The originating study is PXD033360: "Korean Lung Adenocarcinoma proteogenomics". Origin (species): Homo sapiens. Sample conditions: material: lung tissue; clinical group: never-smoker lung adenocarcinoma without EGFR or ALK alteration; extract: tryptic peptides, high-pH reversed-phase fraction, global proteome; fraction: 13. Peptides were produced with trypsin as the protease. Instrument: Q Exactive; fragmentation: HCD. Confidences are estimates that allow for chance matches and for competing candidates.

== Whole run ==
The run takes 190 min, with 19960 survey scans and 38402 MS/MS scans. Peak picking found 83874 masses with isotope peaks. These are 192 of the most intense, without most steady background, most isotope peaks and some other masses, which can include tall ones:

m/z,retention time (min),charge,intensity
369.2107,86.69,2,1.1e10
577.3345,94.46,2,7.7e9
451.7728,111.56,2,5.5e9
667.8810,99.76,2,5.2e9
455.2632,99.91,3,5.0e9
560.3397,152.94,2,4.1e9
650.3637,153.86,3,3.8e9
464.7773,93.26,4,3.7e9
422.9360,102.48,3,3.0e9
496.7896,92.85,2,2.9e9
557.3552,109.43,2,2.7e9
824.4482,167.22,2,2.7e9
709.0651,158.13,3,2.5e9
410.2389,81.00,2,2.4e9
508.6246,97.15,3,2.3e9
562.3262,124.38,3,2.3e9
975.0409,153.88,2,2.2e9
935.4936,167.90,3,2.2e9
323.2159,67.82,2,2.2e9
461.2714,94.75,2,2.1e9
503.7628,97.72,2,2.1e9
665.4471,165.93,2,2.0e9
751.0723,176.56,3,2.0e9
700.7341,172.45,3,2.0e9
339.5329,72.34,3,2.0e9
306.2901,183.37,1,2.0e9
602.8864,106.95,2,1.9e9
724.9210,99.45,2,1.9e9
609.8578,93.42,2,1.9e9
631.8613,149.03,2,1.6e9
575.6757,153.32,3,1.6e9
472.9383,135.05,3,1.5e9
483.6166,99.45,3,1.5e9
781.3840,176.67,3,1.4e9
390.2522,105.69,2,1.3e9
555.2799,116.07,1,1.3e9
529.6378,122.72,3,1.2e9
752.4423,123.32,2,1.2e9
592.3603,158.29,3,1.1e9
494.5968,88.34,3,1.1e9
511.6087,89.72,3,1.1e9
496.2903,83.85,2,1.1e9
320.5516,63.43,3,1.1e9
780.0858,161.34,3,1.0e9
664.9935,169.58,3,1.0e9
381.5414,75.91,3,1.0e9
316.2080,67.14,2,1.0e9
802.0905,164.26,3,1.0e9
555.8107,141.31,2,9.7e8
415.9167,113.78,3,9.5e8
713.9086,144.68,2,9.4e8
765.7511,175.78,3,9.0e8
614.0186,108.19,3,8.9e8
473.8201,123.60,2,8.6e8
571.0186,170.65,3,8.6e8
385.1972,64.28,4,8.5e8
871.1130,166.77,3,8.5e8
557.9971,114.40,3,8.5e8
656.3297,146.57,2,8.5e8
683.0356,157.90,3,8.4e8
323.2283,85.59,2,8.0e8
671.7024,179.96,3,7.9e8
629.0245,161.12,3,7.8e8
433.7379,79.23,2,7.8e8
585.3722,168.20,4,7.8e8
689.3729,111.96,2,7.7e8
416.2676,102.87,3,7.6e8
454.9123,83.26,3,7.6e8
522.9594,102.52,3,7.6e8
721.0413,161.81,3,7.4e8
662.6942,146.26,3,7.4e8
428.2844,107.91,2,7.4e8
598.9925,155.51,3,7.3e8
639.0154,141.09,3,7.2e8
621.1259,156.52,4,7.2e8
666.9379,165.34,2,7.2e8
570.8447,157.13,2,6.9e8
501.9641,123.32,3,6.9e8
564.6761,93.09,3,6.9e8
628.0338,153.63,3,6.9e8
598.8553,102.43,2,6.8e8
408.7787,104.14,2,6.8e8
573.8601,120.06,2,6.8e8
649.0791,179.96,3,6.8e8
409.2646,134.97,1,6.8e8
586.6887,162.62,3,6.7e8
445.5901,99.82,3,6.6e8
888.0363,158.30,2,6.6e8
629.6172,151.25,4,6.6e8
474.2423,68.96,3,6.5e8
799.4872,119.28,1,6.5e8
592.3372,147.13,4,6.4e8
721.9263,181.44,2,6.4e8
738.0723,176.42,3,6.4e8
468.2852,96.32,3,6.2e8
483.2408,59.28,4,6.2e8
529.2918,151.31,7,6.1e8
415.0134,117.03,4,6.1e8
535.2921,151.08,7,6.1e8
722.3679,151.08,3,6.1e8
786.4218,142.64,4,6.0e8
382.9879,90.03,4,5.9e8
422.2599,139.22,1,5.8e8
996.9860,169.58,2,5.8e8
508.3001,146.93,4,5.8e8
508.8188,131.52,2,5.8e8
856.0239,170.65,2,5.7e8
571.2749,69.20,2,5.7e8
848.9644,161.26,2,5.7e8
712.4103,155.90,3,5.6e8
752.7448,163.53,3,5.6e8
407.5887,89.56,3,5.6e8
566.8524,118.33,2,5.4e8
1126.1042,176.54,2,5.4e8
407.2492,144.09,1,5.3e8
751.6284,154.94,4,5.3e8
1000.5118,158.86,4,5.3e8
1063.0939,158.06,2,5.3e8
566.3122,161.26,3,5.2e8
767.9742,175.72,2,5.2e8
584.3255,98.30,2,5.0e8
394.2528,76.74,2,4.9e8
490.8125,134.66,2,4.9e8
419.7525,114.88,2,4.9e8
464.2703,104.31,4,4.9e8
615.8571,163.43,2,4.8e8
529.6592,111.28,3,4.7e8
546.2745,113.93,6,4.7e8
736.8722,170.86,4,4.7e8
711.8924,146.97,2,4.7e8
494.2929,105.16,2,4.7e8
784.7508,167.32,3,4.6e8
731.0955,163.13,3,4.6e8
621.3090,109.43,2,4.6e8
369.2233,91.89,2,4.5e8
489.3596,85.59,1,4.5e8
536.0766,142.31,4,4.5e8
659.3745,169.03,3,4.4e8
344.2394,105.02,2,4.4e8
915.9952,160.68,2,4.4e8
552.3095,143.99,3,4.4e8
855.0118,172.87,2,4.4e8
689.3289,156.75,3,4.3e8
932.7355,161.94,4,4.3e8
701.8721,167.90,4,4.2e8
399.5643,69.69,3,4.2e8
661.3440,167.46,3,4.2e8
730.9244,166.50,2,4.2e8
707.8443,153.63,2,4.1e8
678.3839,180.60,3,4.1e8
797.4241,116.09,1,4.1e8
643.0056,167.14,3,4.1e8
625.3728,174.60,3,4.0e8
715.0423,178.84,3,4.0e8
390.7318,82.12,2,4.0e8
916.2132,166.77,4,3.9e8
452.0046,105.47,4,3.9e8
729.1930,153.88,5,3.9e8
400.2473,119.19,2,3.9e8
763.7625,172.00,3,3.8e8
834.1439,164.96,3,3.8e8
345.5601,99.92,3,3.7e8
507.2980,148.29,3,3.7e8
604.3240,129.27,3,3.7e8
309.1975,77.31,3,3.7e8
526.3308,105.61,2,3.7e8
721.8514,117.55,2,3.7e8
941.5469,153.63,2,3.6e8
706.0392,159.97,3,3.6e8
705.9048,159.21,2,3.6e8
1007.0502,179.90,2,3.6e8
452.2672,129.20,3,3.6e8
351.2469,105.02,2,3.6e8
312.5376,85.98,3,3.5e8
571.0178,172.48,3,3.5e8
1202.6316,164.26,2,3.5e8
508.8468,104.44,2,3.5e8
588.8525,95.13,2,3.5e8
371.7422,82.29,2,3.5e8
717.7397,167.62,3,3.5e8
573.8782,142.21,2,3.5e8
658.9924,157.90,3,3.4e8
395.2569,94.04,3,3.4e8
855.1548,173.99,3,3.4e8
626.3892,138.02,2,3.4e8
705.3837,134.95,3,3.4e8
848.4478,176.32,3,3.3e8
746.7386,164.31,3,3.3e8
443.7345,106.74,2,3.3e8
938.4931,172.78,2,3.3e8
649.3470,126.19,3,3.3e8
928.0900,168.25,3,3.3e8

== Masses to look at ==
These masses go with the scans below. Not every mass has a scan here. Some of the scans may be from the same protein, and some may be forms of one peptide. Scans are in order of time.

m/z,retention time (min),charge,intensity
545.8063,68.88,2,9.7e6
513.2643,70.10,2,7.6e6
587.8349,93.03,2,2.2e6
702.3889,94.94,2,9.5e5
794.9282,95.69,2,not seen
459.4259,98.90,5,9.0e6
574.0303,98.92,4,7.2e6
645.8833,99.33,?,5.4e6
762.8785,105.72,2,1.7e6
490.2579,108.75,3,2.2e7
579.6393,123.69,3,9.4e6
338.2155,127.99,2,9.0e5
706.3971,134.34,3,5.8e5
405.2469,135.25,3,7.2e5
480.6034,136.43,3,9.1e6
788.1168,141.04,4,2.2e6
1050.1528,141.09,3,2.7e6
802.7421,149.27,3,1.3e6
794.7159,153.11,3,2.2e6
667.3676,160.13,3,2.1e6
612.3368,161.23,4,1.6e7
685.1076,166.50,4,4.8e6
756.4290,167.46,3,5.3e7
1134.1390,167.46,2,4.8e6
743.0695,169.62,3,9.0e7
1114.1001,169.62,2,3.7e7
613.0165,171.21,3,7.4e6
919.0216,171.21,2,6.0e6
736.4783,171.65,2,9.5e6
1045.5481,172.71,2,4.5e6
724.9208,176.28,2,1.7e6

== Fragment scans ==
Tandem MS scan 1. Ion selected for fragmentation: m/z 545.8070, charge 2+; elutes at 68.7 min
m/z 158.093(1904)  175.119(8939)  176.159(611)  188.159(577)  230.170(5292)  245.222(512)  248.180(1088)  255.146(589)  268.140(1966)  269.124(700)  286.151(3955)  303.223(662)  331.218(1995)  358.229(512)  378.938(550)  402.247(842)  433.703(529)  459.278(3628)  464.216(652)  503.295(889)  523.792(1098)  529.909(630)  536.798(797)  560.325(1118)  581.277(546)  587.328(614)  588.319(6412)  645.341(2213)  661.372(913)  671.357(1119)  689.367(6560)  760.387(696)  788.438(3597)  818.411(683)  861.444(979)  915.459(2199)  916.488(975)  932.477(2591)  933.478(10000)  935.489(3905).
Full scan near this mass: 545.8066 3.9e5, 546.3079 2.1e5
Sequence: [TMT6plex]-TQETVQR
Confidence: firm
Other candidates: none
Source protein: Geranylgeranyl pyrophosphate synthase (GGPS1, O95749)
Peak identities: 158.093 (y1-NH3), 175.119 (y1), 230.170 (tag ion), 286.151 (y2-NH3), 303.223 (a1), 331.218 (b1), 402.247 (y3), 459.278 (b2), 503.295 (y4), 536.798 (precursor-H2O 2+), 560.325 (a3), 588.319 (b3), 661.372 (a4), 671.357 (b4-H2O), 689.367 (b4), 760.387 (y6), 788.438 (b5), 916.488 (b6)

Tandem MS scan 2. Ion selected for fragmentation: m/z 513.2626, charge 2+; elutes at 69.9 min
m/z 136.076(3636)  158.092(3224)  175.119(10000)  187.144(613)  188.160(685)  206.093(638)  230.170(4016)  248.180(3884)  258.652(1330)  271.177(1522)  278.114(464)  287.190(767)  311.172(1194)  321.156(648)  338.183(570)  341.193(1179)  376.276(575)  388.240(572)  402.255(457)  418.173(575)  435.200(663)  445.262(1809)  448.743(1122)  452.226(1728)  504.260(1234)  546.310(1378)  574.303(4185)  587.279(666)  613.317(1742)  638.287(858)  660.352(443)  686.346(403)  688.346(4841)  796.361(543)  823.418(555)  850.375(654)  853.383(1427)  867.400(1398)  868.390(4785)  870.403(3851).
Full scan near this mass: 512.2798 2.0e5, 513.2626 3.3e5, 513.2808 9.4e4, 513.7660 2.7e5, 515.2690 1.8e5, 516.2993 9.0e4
Sequence: [TMT6plex]-GTGENYR
Confidence: firm
Other candidates: none
Source protein: Plasminogen (PLG, P00747)
Peak identities: 136.076 (imm. Y), 158.092 (y1-NH3), 175.119 (y1), 230.170 (tag ion), 278.114 (int NY), 287.190 (b1), 321.156 (y2-NH3), 338.183 (y2), 388.240 (b2), 435.200 (y3-NH3), 445.262 (b3), 452.226 (y3), 504.260 (precursor-H2O 2+), 546.310 (a4), 574.303 (b4), 638.287 (y5), 660.352 (a5), 688.346 (b5)

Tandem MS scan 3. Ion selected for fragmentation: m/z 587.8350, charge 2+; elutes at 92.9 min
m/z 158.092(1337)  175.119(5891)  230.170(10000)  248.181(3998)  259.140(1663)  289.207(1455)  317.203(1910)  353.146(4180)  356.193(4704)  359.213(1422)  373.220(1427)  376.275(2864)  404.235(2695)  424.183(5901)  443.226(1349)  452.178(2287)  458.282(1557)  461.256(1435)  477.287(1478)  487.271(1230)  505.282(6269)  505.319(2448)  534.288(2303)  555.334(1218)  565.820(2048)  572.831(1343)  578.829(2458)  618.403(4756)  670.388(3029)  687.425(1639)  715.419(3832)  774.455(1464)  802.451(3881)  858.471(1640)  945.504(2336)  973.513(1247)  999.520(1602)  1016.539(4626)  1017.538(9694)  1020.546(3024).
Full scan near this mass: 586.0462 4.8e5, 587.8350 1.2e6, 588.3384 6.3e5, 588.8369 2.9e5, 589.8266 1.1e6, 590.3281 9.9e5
Sequence: [TMT6plex]-SSTPLSPTR
Confidence: firm
Other candidates: none
Source protein: Prelamin-A/C (LMNA, P02545)
Peak identities: 158.092 (y1-NH3), 175.119 (y1), 230.170 (tag ion), 259.140 (y2-NH3), 289.207 (a1), 317.203 (b1), 356.193 (y3-NH3), 373.220 (y3), 404.235 (b2), 443.226 (y4-NH3), 477.287 (a3), 487.271 (b3-H2O), 505.282 (b3), 578.829 (precursor-H2O 2+), 670.388 (y6), 687.425 (a5), 715.419 (b5), 774.455 (a6), 802.451 (b6), 858.471 (y8)

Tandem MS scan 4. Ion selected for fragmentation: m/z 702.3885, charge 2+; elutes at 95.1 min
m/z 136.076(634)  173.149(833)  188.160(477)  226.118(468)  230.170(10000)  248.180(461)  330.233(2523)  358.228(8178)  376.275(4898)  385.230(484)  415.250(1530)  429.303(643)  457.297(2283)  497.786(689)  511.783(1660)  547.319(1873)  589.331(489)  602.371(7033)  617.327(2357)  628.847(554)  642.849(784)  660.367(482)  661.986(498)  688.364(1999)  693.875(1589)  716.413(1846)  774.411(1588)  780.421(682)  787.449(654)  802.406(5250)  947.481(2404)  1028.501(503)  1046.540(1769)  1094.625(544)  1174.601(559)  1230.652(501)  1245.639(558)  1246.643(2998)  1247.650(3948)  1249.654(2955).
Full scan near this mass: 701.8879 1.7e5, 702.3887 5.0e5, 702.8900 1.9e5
Sequence: [TMT6plex]-QVC[Carbamidomethyl]ANPEK[TMT6plex]
Confidence: firm
Other candidates: none
Source protein: C-C motif chemokine 5 (CCL5, P13501)
Peak identities: 230.170 (tag ion), 330.233 (a1), 358.228 (b1), 376.275 (y1), 429.303 (a2), 457.297 (b2), 589.331 (a3), 602.371 (y3), 617.327 (b3), 660.367 (a4), 688.364 (b4), 693.875 (precursor-NH3 2+), 716.413 (y4), 774.411 (a5), 787.449 (y5), 802.406 (b5), 947.481 (y6), 1028.501 (b7), 1046.540 (y7)

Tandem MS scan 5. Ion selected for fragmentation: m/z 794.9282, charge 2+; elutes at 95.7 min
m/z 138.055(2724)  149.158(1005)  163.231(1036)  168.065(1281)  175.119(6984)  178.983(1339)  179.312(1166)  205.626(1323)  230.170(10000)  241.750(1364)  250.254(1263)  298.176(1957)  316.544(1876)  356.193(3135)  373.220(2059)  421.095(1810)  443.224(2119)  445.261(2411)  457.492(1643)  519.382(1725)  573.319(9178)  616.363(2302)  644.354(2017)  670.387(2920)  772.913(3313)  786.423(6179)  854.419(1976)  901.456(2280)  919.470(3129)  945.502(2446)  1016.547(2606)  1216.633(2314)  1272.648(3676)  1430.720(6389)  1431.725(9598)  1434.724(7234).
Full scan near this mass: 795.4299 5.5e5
Relative to scan 3, this peptide measures about 414.19 Da heavier. The peaks in common include that scan's y1, y3 and y6. Shifted by that mass: scan 3's b3 to 919.470 (b8 here), b6 to 1216.633 (b11 here), y8 to 1272.648 (y13 here).
Sequence: [TMT6plex]-SGAQASSTPLSPTR
Confidence: firm
Other candidates: none
Source protein: Prelamin-A/C (LMNA, P02545)
Peak identities: 175.119 (y1), 230.170 (tag ion), 298.176 (int PLS), 356.193 (y3-NH3), 373.220 (y3), 443.224 (y4-NH3), 445.261 (b3), 573.319 (b4), 616.363 (a5), 644.354 (b5), 670.387 (y6), 786.423 (precursor-NH3 2+), 901.456 (b8-H2O), 919.470 (b8), 945.502 (y9), 1016.547 (y10), 1216.633 (b11), 1272.648 (y13)

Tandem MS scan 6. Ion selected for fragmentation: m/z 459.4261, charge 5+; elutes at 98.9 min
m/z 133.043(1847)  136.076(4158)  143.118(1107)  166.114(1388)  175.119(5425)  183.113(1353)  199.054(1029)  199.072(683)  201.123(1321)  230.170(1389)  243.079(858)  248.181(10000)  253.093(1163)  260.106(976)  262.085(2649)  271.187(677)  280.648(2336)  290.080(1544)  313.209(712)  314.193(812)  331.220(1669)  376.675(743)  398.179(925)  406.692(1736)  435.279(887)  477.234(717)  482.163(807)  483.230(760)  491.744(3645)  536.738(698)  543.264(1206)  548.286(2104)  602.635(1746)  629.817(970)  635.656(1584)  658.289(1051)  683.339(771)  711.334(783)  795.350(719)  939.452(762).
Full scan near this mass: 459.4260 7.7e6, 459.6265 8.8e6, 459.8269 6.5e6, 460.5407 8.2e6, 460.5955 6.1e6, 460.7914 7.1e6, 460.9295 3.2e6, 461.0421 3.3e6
Sequence: [TMT6plex]-VC[Carbamidomethyl]EVC[Carbamidomethyl]SAYLGLHDNDRR
Confidence: good
Other candidates: none
Source protein: Putative RNA-binding protein Luc7-like 2 (LUC7L2, Q9Y383) (or a close relative)
Peak identities: 133.043 (imm. C(cam)), 136.076 (imm. Y), 166.114 (y2 2+), 175.119 (y1), 230.170 (tag ion), 253.093 (int HD), 260.106 (int VC[Carbamidomethyl]), 262.085 (int C[Carbamidomethyl]E-CO), 280.648 (y4 2+), 290.080 (int C[Carbamidomethyl]E), 313.209 (y2-H2O), 314.193 (y2-NH3), 331.220 (y2), 398.179 (y6-NH3 2+), 406.692 (y6 2+), 482.163 (int HDND), 483.230 (y8-NH3 2+), 491.744 (y8 2+), 543.264 (y4-NH3), 548.286 (y9 2+), 629.817 (y10 2+), 658.289 (y5-NH3), 795.350 (y6-NH3)

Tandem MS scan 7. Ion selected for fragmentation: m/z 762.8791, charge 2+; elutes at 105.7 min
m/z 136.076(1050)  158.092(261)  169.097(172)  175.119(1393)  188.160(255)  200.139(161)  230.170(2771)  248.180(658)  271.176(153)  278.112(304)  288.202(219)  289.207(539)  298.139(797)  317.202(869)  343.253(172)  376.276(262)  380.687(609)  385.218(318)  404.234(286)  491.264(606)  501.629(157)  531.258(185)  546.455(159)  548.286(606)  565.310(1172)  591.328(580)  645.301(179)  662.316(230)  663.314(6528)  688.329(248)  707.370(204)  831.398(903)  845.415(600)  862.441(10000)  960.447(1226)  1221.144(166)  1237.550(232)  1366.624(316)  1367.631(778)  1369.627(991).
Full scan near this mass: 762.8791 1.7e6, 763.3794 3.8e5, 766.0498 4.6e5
Sequence: [TMT6plex]-SSSGDPAEYNLR
Confidence: firm
Other candidates: none
Source protein: Prelamin-A/C (LMNA, P02545)
Peak identities: 136.076 (imm. Y), 158.092 (y1-NH3), 169.097 (int PA), 175.119 (y1), 230.170 (tag ion), 271.176 (y2-NH3), 278.112 (int YN), 288.202 (y2), 289.207 (a1), 298.139 (int PAE), 317.202 (b1), 385.218 (y3-NH3), 404.234 (b2), 491.264 (b3), 548.286 (b4), 565.310 (y4), 645.301 (b5-H2O), 663.314 (b5), 688.329 (int PAEYNL), 831.398 (b7), 845.415 (y7-NH3), 862.441 (y7), 960.447 (b8), 1237.550 (b10)

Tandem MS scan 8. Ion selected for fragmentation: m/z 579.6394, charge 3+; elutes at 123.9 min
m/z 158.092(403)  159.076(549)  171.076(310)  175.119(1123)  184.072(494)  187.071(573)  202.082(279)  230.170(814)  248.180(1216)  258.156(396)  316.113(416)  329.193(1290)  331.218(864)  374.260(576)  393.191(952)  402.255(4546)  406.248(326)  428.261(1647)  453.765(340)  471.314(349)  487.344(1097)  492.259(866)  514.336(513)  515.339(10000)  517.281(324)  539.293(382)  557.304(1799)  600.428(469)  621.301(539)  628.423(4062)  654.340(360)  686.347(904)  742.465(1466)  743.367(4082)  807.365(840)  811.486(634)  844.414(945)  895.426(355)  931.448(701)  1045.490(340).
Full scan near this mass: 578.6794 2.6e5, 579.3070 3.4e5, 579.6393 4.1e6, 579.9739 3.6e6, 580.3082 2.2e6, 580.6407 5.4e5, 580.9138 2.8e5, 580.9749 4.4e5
Sequence: [TMT6plex]-TALINSTGEEVAM[Oxidation]R
Confidence: firm
Other candidates: none
Source protein: Prelamin-A/C (LMNA, P02545)
Peak identities: 158.092 (y1-NH3), 159.076 (int TG), 175.119 (y1), 184.072 (int NS-H2O), 187.071 (int GE), 202.082 (int NS), 230.170 (tag ion), 258.156 (y2-CH4SO), 316.113 (int GEE), 329.193 (y3-CH4SO), 331.218 (b1), 374.260 (a2), 393.191 (y3), 402.255 (b2), 428.261 (y4-CH4SO), 487.344 (a3), 492.259 (y4), 515.339 (b3), 557.304 (y5-CH4SO), 600.428 (a4), 621.301 (y5), 628.423 (b4), 686.347 (y6-CH4SO), 742.465 (b5), 743.367 (y7-CH4SO), 807.365 (y7), 811.486 (b6-H2O), 844.414 (y8-CH4SO), 931.448 (y9-CH4SO), 1045.490 (y10-CH4SO)

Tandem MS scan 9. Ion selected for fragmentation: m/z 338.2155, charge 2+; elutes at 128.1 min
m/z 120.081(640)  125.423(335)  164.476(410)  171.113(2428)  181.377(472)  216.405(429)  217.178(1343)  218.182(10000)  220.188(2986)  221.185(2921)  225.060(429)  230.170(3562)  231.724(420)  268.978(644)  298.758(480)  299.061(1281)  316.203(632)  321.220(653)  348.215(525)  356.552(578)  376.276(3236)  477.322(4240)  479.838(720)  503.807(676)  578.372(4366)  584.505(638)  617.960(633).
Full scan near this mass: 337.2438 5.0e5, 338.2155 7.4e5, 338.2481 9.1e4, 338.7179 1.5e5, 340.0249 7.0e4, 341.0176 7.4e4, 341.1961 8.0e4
Sequence: unassigned

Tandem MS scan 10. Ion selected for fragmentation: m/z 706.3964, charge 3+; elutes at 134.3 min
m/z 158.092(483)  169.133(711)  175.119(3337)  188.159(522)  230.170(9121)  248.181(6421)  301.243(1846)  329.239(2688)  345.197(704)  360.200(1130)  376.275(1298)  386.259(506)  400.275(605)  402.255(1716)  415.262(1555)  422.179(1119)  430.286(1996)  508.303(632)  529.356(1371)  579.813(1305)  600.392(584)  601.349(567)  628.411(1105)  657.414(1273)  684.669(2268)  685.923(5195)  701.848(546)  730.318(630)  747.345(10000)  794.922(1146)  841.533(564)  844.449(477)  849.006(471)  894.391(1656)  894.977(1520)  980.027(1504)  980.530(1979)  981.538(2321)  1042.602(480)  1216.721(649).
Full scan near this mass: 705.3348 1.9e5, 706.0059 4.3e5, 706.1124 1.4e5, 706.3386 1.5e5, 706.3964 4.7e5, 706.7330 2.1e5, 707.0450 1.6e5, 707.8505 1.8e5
Sequence: [TMT6plex]-VTVAGLAGK[TMT6plex]DPVQ[Deamidated]C[Carbamidomethyl]SR
Confidence: good
Other candidates: none
Source protein: Parkinson disease protein 7 (PARK7, Q99497)
Peak identities: 158.092 (y1-NH3), 175.119 (y1), 230.170 (tag ion), 301.243 (a1), 329.239 (b1), 422.179 (y3), 430.286 (b2), 529.356 (b3), 600.392 (b4), 601.349 (int AGK[TMT6plex]D), 628.411 (b9 2+), 657.414 (b5), 685.923 (b10 2+), 730.318 (y6-NH3), 747.345 (y6), 794.922 (y13 2+), 841.533 (b7), 844.449 (y14 2+), 894.977 (y15 2+)

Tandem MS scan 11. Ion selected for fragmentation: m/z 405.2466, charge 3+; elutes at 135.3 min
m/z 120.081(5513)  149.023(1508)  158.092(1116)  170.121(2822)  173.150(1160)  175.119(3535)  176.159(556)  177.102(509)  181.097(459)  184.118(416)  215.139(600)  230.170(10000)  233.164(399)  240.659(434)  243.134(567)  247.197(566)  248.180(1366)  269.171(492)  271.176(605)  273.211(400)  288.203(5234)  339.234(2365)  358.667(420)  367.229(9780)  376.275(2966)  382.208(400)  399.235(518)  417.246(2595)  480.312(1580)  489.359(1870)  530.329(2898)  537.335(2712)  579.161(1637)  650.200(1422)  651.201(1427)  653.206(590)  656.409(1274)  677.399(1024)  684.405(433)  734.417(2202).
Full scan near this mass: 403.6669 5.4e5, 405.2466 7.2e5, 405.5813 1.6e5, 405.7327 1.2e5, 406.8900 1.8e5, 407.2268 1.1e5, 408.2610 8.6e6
Sequence: [TMT6plex]-HLGFIEIR
Confidence: firm
Other candidates: none
Source protein: Putative RNA-binding protein Luc7-like 2 (LUC7L2, Q9Y383)
Peak identities: 120.081 (imm. F), 158.092 (y1-NH3), 175.119 (y1), 184.118 (b1 2+), 215.139 (int IE-CO), 230.170 (tag ion), 240.659 (b2 2+), 243.134 (int IE), 269.171 (b3 2+), 271.176 (y2-NH3), 288.203 (y2), 339.234 (a1), 367.229 (b1), 399.235 (y3-H2O), 417.246 (y3), 480.312 (b2), 530.329 (y4), 537.335 (b3), 656.409 (a4), 677.399 (y5), 684.405 (b4), 734.417 (y6)

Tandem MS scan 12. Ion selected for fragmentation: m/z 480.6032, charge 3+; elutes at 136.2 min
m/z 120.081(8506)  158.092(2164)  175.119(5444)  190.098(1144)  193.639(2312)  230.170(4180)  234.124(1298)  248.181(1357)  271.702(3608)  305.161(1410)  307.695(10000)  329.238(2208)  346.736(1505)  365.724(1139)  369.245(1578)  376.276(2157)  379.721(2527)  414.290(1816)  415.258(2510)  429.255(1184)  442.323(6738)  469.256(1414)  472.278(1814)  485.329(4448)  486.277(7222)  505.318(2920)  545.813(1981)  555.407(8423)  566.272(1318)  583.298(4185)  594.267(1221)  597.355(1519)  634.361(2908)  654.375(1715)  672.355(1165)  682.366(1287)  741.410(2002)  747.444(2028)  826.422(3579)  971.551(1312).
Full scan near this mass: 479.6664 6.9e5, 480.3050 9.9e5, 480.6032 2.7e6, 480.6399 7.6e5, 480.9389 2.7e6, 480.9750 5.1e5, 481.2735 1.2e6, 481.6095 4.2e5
Sequence: [TMT6plex]-RLDGSVNFFR
Confidence: firm
Other candidates: none
Source protein: Angiopoietin-related protein 2 (ANGPTL2, Q9UKU9)
Peak identities: 120.081 (imm. F), 158.092 (y1-NH3), 175.119 (y1), 193.639 (b1 2+), 230.170 (tag ion), 305.161 (y2-NH3), 307.695 (b3 2+), 379.721 (b5 2+), 429.255 (b6 2+), 469.256 (y3), 486.277 (b7 2+), 566.272 (y4-NH3), 583.298 (y4), 597.355 (b3-NH3), 654.375 (b4-NH3), 682.366 (y5), 741.410 (b5-NH3), 826.422 (y7), 971.551 (b7)

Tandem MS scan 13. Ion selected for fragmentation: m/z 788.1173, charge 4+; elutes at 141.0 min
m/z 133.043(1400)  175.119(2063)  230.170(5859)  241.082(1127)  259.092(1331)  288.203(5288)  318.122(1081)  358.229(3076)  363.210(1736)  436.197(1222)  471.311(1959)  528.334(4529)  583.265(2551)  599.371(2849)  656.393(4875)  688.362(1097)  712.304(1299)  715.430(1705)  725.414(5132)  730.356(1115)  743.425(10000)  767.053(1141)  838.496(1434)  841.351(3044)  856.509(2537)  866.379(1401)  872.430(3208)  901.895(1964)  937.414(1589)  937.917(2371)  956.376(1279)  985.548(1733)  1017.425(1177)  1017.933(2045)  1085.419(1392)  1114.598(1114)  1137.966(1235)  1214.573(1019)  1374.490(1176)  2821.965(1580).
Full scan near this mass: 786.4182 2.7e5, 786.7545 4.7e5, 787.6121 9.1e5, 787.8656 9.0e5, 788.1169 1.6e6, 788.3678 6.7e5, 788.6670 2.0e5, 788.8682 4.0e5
Sequence: [TMT6plex]-QLGAGSIEEC[Carbamidomethyl]AAK[TMT6plex]C[Carbamidomethyl]EEDEEFTC[Carbamidomethyl]R with an M+2 precursor
Confidence: firm
Other candidates: none
Source protein: Plasminogen (PLG, P00747)
Peak identities: 133.043 (imm. C(cam)), 175.119 (y1), 230.170 (tag ion), 241.082 (int EE-H2O), 259.092 (int EE), 318.122 (y2-NH3), 358.229 (b1), 436.197 (y3), 471.311 (b2), 528.334 (b3), 583.265 (y4), 599.371 (b4), 656.393 (b5), 712.304 (y5), 715.430 (a6), 725.414 (b6-H2O), 743.425 (b6), 838.496 (b7-H2O), 841.351 (y6), 856.509 (b7), 866.379 (y11 2+), 901.895 (y12 2+), 937.414 (y13 2+), 937.917 (y13 2+ 13C), 956.376 (y7), 985.548 (b8), 1017.425 (y14 2+), 1017.933 (y14 2+ 13C), 1085.419 (y8), 1114.598 (b9), 1137.966 (y16-NH3 2+), 1374.490 (y10)

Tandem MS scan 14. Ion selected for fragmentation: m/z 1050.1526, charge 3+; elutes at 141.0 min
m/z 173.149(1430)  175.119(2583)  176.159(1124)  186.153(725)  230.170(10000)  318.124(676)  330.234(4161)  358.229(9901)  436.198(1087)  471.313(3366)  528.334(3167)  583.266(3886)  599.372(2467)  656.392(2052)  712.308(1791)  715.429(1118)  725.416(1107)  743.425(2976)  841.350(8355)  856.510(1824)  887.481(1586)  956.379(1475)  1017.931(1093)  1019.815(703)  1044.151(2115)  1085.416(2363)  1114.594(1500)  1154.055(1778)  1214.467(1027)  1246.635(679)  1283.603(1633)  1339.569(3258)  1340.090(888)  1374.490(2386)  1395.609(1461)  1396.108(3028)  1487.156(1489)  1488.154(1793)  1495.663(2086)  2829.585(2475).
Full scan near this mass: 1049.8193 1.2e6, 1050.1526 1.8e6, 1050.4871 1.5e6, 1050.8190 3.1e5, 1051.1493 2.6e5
Sequence: [TMT6plex]-QLGAGSIEEC[Carbamidomethyl]AAK[TMT6plex]C[Carbamidomethyl]EEDEEFTC[Carbamidomethyl]R with an M+1 precursor
Confidence: firm
Other candidates: none
Source protein: Plasminogen (PLG, P00747)
Peak identities: 175.119 (y1), 230.170 (tag ion), 318.124 (y2-NH3), 330.234 (a1), 358.229 (b1), 436.198 (y3), 471.313 (b2), 528.334 (b3), 583.266 (y4), 599.372 (b4), 656.392 (b5), 712.308 (y5), 715.429 (a6), 725.416 (b6-H2O), 743.425 (b6), 841.350 (y6), 856.510 (b7), 887.481 (b13 2+), 956.379 (y7), 1044.151 (precursor-NH3 3+), 1085.416 (y8), 1114.594 (b9), 1154.055 (b17 2+), 1214.467 (y9), 1374.490 (y10), 1395.609 (y22 2+), 1396.108 (y22 2+ 13C), 1487.156 (b22 2+)

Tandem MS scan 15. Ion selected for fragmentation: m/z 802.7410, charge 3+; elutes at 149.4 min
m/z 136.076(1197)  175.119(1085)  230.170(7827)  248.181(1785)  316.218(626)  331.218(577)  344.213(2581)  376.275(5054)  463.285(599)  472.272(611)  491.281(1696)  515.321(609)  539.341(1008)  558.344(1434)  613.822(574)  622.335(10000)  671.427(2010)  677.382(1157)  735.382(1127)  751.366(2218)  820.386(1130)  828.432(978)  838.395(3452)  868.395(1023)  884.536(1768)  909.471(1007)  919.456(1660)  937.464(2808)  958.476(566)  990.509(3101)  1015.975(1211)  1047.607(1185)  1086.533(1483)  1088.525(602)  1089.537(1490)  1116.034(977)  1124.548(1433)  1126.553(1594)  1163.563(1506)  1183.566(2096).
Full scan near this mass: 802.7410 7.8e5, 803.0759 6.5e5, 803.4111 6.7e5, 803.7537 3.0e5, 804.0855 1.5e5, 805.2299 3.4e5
Sequence: [TMT6plex]-NFMESVPEPRPSEWDK[TMT6plex]
Confidence: firm
Other candidates: none
Source protein: Protein 4.1 (EPB41, P11171)
Peak identities: 230.170 (tag ion), 316.218 (a1), 344.213 (b1), 376.275 (y1), 463.285 (a2), 491.281 (b2), 613.822 (y8-NH3 2+), 622.335 (y8 2+), 677.382 (y3), 735.382 (y10 2+), 751.366 (b4), 820.386 (b5-H2O), 828.432 (y12 2+), 838.395 (b5), 909.471 (a6), 919.456 (b6-H2O), 937.464 (b6), 990.509 (y6), 1015.975 (b15 2+), 1163.563 (b8)

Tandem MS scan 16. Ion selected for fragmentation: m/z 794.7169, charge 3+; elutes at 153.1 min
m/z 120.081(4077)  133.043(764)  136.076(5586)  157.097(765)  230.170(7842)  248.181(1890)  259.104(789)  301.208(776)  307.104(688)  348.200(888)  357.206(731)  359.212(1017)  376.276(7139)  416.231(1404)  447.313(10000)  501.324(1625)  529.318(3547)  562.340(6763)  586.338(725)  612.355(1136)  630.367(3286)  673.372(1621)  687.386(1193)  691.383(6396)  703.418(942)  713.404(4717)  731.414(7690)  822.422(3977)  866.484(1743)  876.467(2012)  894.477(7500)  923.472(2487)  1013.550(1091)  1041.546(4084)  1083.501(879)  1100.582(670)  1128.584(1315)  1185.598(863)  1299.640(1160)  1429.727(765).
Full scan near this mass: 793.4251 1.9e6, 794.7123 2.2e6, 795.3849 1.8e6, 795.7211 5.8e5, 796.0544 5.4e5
Sequence: [TMT6plex]-EGITTYFSGNC[Carbamidomethyl]TMEDAK[TMT6plex]
Confidence: firm
Other candidates: none
Source protein: Dipeptidyl peptidase 3 (DPP3, Q9NY33)
Peak identities: 120.081 (imm. F), 133.043 (imm. C(cam)), 136.076 (imm. Y), 230.170 (tag ion), 259.104 (int SGN), 359.212 (b1), 376.276 (y1), 416.231 (b2), 447.313 (y2), 501.324 (a3), 529.318 (b3), 562.340 (y3), 612.355 (b4-H2O), 630.367 (b4), 673.372 (y4-H2O), 691.383 (y4), 703.418 (a5), 713.404 (b5-H2O), 731.414 (b5), 822.422 (y5), 866.484 (a6), 876.467 (b6-H2O), 894.477 (b6), 923.472 (y6), 1013.550 (a7), 1041.546 (b7), 1083.501 (y7), 1100.582 (a8), 1128.584 (b8), 1185.598 (b9), 1299.640 (b10)

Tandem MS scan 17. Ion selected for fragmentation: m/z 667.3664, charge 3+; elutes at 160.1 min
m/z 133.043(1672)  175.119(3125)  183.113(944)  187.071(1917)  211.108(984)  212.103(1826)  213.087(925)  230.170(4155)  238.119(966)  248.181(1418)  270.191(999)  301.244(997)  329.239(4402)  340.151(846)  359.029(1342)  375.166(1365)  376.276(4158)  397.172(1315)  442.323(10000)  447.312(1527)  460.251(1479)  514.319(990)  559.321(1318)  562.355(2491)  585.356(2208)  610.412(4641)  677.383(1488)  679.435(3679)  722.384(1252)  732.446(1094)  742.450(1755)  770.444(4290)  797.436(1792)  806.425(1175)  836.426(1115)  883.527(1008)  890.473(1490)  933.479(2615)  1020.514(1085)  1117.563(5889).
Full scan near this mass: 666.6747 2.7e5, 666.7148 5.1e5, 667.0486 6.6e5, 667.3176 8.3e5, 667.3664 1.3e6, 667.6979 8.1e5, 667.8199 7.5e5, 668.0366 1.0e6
Sequence: [TMT6plex]-VIPAC[Carbamidomethyl]LPSPNYVVADR
Confidence: firm
Other candidates: none
Source protein: Plasminogen (PLG, P00747)
Peak identities: 133.043 (imm. C(cam)), 175.119 (y1), 187.071 (int AD), 212.103 (int PN), 230.170 (tag ion), 301.244 (a1), 329.239 (b1), 375.166 (int PNY), 442.323 (b2), 460.251 (y4), 559.321 (y5), 610.412 (b4), 722.384 (y6), 742.450 (a5), 770.444 (b5), 836.426 (y7), 883.527 (b6), 933.479 (y8), 1020.514 (y9), 1117.563 (y10)

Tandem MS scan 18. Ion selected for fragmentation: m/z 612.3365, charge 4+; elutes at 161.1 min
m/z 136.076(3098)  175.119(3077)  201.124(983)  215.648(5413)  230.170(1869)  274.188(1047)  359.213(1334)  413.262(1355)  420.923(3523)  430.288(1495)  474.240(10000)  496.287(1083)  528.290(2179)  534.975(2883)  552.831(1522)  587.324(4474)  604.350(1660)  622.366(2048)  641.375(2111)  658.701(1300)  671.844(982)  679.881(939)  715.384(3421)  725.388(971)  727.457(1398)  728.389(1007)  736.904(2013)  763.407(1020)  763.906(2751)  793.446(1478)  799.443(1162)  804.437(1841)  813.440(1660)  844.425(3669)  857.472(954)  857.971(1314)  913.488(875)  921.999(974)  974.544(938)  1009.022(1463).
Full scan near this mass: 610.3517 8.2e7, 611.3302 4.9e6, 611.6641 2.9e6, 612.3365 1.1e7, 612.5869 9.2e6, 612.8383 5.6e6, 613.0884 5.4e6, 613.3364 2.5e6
Sequence: [TMT6plex]-EDLQELNDRLAVYIDRVR
Confidence: firm
Other candidates: none
Source protein: Prelamin-A/C (LMNA, P02545)
Peak identities: 136.076 (imm. Y), 175.119 (y1), 215.648 (y3 2+), 230.170 (tag ion), 274.188 (y2), 359.213 (b1), 413.262 (y3-NH3), 420.923 (y10 3+), 430.288 (y3), 474.240 (b2), 496.287 (y8 2+), 528.290 (y4-NH3), 534.975 (y13 3+), 552.831 (y9 2+), 587.324 (b3), 622.366 (y10-NH3 2+), 641.375 (y5-NH3), 671.844 (b9 2+), 679.881 (y11-NH3 2+), 715.384 (b4), 728.389 (b10 2+), 736.904 (y12-NH3 2+), 763.906 (b11 2+), 793.446 (y13-NH3 2+), 804.437 (y6-NH3), 813.440 (b12 2+), 844.425 (b5), 857.472 (y14-H2O 2+), 857.971 (y14-NH3 2+), 921.999 (y15-NH3 2+), 974.544 (y8-NH3), 1009.022 (b15 2+)

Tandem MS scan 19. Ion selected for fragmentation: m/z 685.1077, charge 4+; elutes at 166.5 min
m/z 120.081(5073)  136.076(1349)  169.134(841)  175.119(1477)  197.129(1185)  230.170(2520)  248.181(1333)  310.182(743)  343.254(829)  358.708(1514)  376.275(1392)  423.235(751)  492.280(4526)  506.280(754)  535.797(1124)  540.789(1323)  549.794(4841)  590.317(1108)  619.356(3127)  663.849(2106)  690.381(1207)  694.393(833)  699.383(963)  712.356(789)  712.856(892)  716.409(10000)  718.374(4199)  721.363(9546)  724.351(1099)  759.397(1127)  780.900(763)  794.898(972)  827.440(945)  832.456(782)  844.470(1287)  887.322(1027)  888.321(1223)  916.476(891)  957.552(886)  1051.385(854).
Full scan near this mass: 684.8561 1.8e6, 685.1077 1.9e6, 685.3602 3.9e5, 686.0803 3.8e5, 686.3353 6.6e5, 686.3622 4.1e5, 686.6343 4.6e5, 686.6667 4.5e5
Sequence: [TMT6plex]-LSC[Carbamidomethyl]QPM[Oxidation]LSLDDFQLQPPVTFR
Confidence: good
Other candidates: none
Source protein: Nucleoplasmin-3 (NPM3, O75607)
Peak identities: 120.081 (imm. F), 169.134 (int PV-CO), 175.119 (y1), 197.129 (int PV), 230.170 (tag ion), 310.182 (y5 2+), 343.254 (b1), 358.708 (y6 2+), 423.235 (y3), 590.317 (b3), 619.356 (y5), 690.381 (a4), 699.383 (y6-NH3), 716.409 (y6), 718.374 (b4), 827.440 (y7-NH3), 844.470 (y7), 957.552 (y8)

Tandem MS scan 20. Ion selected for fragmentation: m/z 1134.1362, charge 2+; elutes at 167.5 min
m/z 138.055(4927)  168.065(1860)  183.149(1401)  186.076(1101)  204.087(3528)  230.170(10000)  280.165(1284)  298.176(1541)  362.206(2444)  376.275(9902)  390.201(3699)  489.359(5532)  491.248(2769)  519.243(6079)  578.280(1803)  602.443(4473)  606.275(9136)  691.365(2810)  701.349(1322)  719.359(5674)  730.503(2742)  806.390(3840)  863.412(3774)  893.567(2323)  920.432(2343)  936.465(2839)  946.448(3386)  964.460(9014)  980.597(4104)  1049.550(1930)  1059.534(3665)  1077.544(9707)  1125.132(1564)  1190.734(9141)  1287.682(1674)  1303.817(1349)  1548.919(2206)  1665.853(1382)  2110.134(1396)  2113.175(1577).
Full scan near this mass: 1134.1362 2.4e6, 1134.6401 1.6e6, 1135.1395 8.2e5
Sequence: [TMT6plex]-C[Carbamidomethyl]ESISGTLPISYQLLK[TMT6plex]
Confidence: firm
Other candidates: none
Source protein: Platelet endothelial cell adhesion molecule (PECAM1, P16284)
Peak identities: 230.170 (tag ion), 280.165 (int PIS-H2O), 298.176 (int PIS), 362.206 (a1), 376.275 (y1), 390.201 (b1), 489.359 (y2), 491.248 (a2), 519.243 (b2), 578.280 (a3), 602.443 (y3), 606.275 (b3), 691.365 (a4), 701.349 (b4-H2O), 719.359 (b4), 730.503 (y4), 806.390 (b5), 863.412 (b6), 893.567 (y5), 936.465 (a7), 946.448 (b7-H2O), 964.460 (b7), 980.597 (y6), 1049.550 (a8), 1059.534 (b8-H2O), 1077.544 (b8), 1125.132 (precursor-H2O 2+), 1190.734 (y8), 1287.682 (b10), 1303.817 (y9), 1548.919 (y12)

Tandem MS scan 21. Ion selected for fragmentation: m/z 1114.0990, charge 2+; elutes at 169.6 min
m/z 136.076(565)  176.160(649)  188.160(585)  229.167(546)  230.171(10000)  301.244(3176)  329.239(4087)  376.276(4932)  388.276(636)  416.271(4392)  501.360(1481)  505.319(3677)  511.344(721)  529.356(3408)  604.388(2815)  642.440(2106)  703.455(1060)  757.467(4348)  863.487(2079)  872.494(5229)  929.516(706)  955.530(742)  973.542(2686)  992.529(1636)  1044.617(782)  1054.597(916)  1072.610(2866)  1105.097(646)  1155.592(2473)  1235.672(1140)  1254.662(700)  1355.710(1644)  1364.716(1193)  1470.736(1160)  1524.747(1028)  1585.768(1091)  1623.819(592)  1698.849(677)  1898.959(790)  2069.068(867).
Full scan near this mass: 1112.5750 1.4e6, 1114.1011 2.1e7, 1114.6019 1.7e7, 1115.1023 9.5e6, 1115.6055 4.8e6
Sequence: [TMT6plex]-VSLLDDTVYEC[Carbamidomethyl]VVEK[TMT6plex]
Confidence: firm
Other candidates: none
Source protein: Protein 4.1 (EPB41, P11171)
Peak identities: 136.076 (imm. Y), 230.171 (tag ion), 301.244 (a1), 329.239 (b1), 376.276 (y1), 388.276 (a2), 416.271 (b2), 501.360 (a3), 505.319 (y2), 511.344 (b3-H2O), 529.356 (b3), 604.388 (y3), 642.440 (b4), 703.455 (y4), 757.467 (b5), 863.487 (y5), 872.494 (b6), 955.530 (b7-H2O), 973.542 (b7), 992.529 (y6), 1044.617 (a8), 1054.597 (b8-H2O), 1072.610 (b8), 1105.097 (precursor-H2O 2+), 1155.592 (y7), 1235.672 (b9), 1254.662 (y8), 1355.710 (y9), 1364.716 (b10), 1470.736 (y10), 1524.747 (b11), 1585.768 (y11), 1623.819 (b12), 1698.849 (y12), 1898.959 (y14)

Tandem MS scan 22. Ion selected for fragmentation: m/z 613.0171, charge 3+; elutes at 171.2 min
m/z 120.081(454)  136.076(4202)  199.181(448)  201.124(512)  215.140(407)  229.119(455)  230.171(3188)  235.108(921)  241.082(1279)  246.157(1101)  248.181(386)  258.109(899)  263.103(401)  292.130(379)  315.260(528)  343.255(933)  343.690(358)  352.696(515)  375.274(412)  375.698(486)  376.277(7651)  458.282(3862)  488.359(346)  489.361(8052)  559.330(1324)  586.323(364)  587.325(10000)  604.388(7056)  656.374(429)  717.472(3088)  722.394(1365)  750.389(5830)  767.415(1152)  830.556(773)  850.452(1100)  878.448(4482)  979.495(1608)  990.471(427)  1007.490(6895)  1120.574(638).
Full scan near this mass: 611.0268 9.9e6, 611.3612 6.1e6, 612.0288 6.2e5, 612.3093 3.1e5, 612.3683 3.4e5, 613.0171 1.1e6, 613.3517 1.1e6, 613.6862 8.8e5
Sequence: [TMT6plex]-LDEYQELLDIK[TMT6plex]
Confidence: firm
Other candidates: none
Source protein: Prelamin-A/C (LMNA, P02545)
Peak identities: 136.076 (imm. Y), 201.124 (int LD-CO), 229.119 (int LD), 230.171 (tag ion), 258.109 (int QE), 292.130 (int YQ), 315.260 (a1), 343.255 (b1), 376.277 (y1), 458.282 (b2), 489.361 (y2), 559.330 (a3), 587.325 (b3), 604.388 (y3), 717.472 (y4), 722.394 (a4), 750.389 (b4), 830.556 (y5), 850.452 (a5), 878.448 (b5), 979.495 (a6), 990.471 (b6-NH3), 1007.490 (b6), 1120.574 (b7)

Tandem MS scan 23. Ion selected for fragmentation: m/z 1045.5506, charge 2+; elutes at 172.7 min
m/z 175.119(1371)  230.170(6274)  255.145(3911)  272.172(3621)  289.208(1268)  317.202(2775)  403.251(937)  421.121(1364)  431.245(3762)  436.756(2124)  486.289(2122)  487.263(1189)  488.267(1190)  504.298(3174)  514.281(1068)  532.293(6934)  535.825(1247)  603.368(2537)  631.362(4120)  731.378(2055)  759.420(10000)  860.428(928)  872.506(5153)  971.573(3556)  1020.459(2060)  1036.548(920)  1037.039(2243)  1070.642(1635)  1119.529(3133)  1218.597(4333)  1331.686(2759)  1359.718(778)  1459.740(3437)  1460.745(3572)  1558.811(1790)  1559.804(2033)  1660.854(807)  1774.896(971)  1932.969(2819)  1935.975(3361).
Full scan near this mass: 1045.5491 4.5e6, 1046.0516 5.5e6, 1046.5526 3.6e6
Sequence: [TMT6plex]-SNTVQIVVC[Carbamidomethyl]EMLSQPR
Confidence: firm
Other candidates: none
Source protein: Platelet endothelial cell adhesion molecule (PECAM1, P16284)
Peak identities: 175.119 (y1), 230.170 (tag ion), 255.145 (y2-NH3), 272.172 (y2), 289.208 (a1), 317.202 (b1), 403.251 (a2), 421.121 (int C[Carbamidomethyl]EM), 431.245 (b2), 487.263 (y4), 504.298 (a3), 514.281 (b3-H2O), 532.293 (b3), 603.368 (a4), 631.362 (b4), 759.420 (b5), 860.428 (y7), 872.506 (b6), 971.573 (b7), 1020.459 (y8), 1036.548 (precursor-H2O 2+), 1037.039 (precursor-NH3 2+), 1070.642 (b8), 1119.529 (y9), 1218.597 (y10), 1331.686 (y11), 1359.718 (b10), 1459.740 (y12), 1460.745 (y12 13C), 1558.811 (y13), 1559.804 (y13 13C)

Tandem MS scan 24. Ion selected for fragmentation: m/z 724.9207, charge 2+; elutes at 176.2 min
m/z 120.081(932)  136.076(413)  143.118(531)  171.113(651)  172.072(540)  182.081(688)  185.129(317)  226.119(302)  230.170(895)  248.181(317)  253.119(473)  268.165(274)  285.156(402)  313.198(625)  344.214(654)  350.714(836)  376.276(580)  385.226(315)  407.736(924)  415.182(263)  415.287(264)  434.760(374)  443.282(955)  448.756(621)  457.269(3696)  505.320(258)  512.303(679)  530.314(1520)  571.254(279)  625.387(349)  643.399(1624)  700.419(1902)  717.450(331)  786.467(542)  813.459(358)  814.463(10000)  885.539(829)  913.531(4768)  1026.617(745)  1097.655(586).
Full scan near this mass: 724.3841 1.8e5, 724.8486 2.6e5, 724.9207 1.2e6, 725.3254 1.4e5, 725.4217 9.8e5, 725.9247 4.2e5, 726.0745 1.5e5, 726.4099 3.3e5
Sequence: [TMT6plex]-NVSLGNVLAVAY
Confidence: firm
Other candidates: none
Source protein: Dipeptidyl peptidase 3 (DPP3, Q9NY33)
Peak identities: 136.076 (imm. Y), 143.118 (int LG-CO), 171.113 (int LG), 172.072 (int GN), 182.081 (y1), 185.129 (int LA), 230.170 (tag ion), 253.119 (y2), 285.156 (int LGN), 344.214 (b1), 415.287 (a2), 443.282 (b2), 512.303 (b3-H2O), 530.314 (b3), 625.387 (b4-H2O), 643.399 (b4), 700.419 (b5), 786.467 (a6), 814.463 (b6), 885.539 (a7), 913.531 (b7), 1026.617 (b8), 1097.655 (b9)

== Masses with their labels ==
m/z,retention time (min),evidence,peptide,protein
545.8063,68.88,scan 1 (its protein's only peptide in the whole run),[TMT6plex]-TQETVQR,GGPS1 (rests on one peptide)
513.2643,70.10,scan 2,[TMT6plex]-GTGENYR,PLG
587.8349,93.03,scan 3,[TMT6plex]-SSTPLSPTR,LMNA
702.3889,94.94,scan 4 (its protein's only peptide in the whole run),[TMT6plex]-QVC[Carbamidomethyl]ANPEK[TMT6plex],CCL5 (rests on one peptide)
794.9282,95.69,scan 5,[TMT6plex]-SGAQASSTPLSPTR,LMNA
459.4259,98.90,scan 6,[TMT6plex]-VC[Carbamidomethyl]EVC[Carbamidomethyl]SAYLGLHDNDRR,LUC7L2 (or a close relative)
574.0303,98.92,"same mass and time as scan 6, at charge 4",[TMT6plex]-VC[Carbamidomethyl]EVC[Carbamidomethyl]SAYLGLHDNDRR,LUC7L2 (or a close relative)
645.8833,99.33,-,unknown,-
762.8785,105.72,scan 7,[TMT6plex]-SSSGDPAEYNLR,LMNA
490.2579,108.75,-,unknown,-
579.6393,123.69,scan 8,[TMT6plex]-TALINSTGEEVAM[Oxidation]R,LMNA
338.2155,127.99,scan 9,unknown,-
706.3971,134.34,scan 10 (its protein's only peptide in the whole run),[TMT6plex]-VTVAGLAGK[TMT6plex]DPVQ[Deamidated]C[Carbamidomethyl]SR,PARK7 (rests on one peptide)
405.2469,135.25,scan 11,[TMT6plex]-HLGFIEIR,LUC7L2
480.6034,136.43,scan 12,[TMT6plex]-RLDGSVNFFR,ANGPTL2
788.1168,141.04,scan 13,[TMT6plex]-QLGAGSIEEC[Carbamidomethyl]AAK[TMT6plex]C[Carbamidomethyl]EEDEEFTC[Carbamidomethyl]R with an M+2 precursor,PLG
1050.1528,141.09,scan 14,[TMT6plex]-QLGAGSIEEC[Carbamidomethyl]AAK[TMT6plex]C[Carbamidomethyl]EEDEEFTC[Carbamidomethyl]R with an M+1 precursor,PLG
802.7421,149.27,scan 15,[TMT6plex]-NFMESVPEPRPSEWDK[TMT6plex],EPB41
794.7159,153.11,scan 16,[TMT6plex]-EGITTYFSGNC[Carbamidomethyl]TMEDAK[TMT6plex],DPP3
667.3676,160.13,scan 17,[TMT6plex]-VIPAC[Carbamidomethyl]LPSPNYVVADR,PLG
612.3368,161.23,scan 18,[TMT6plex]-EDLQELNDRLAVYIDRVR,LMNA
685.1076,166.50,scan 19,[TMT6plex]-LSC[Carbamidomethyl]QPM[Oxidation]LSLDDFQLQPPVTFR,NPM3
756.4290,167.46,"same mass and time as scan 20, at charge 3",[TMT6plex]-C[Carbamidomethyl]ESISGTLPISYQLLK[TMT6plex],PECAM1
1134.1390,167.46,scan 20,[TMT6plex]-C[Carbamidomethyl]ESISGTLPISYQLLK[TMT6plex],PECAM1
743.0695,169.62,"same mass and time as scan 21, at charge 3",[TMT6plex]-VSLLDDTVYEC[Carbamidomethyl]VVEK[TMT6plex],EPB41
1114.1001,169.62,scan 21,[TMT6plex]-VSLLDDTVYEC[Carbamidomethyl]VVEK[TMT6plex],EPB41
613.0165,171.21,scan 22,[TMT6plex]-LDEYQELLDIK[TMT6plex],LMNA
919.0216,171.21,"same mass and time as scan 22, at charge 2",[TMT6plex]-LDEYQELLDIK[TMT6plex],LMNA
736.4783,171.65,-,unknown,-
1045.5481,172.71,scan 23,[TMT6plex]-SNTVQIVVC[Carbamidomethyl]EMLSQPR,PECAM1
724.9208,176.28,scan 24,[TMT6plex]-NVSLGNVLAVAY,DPP3

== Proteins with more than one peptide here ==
- Scans 2, 13, 14 and 17: 3 peptides of Plasminogen (PLG, P00747). These scans cover residues 40-62, 278-284 and 681-696 of its 810 residues.
- Scans 3, 5, 7, 8, 18 and 22: 6 peptides of Prelamin-A/C (LMNA, P02545). These scans cover residues 12-25, 33-50, 356-366, 528-541 and 571-582 of its 664 residues.
- Scans 6 and 11: 2 peptides of Putative RNA-binding protein Luc7-like 2 (LUC7L2, Q9Y383). These scans cover residues 189-205 and 215-222 of its 392 residues. 1 of the peptides could also come from a close relative.
- Scans 15 and 21: 2 peptides of Protein 4.1 (EPB41, P11171). These scans cover residues 214-228 and 691-706 of its 864 residues.
- Scans 16 and 24: 2 peptides of Dipeptidyl peptidase 3 (DPP3, Q9NY33). These scans cover residues 166-182 and 406-417 of its 737 residues.
- Scans 20 and 23: 2 peptides of Platelet endothelial cell adhesion molecule (PECAM1, P16284). These scans cover residues 397-412 and 431-446 of its 738 residues.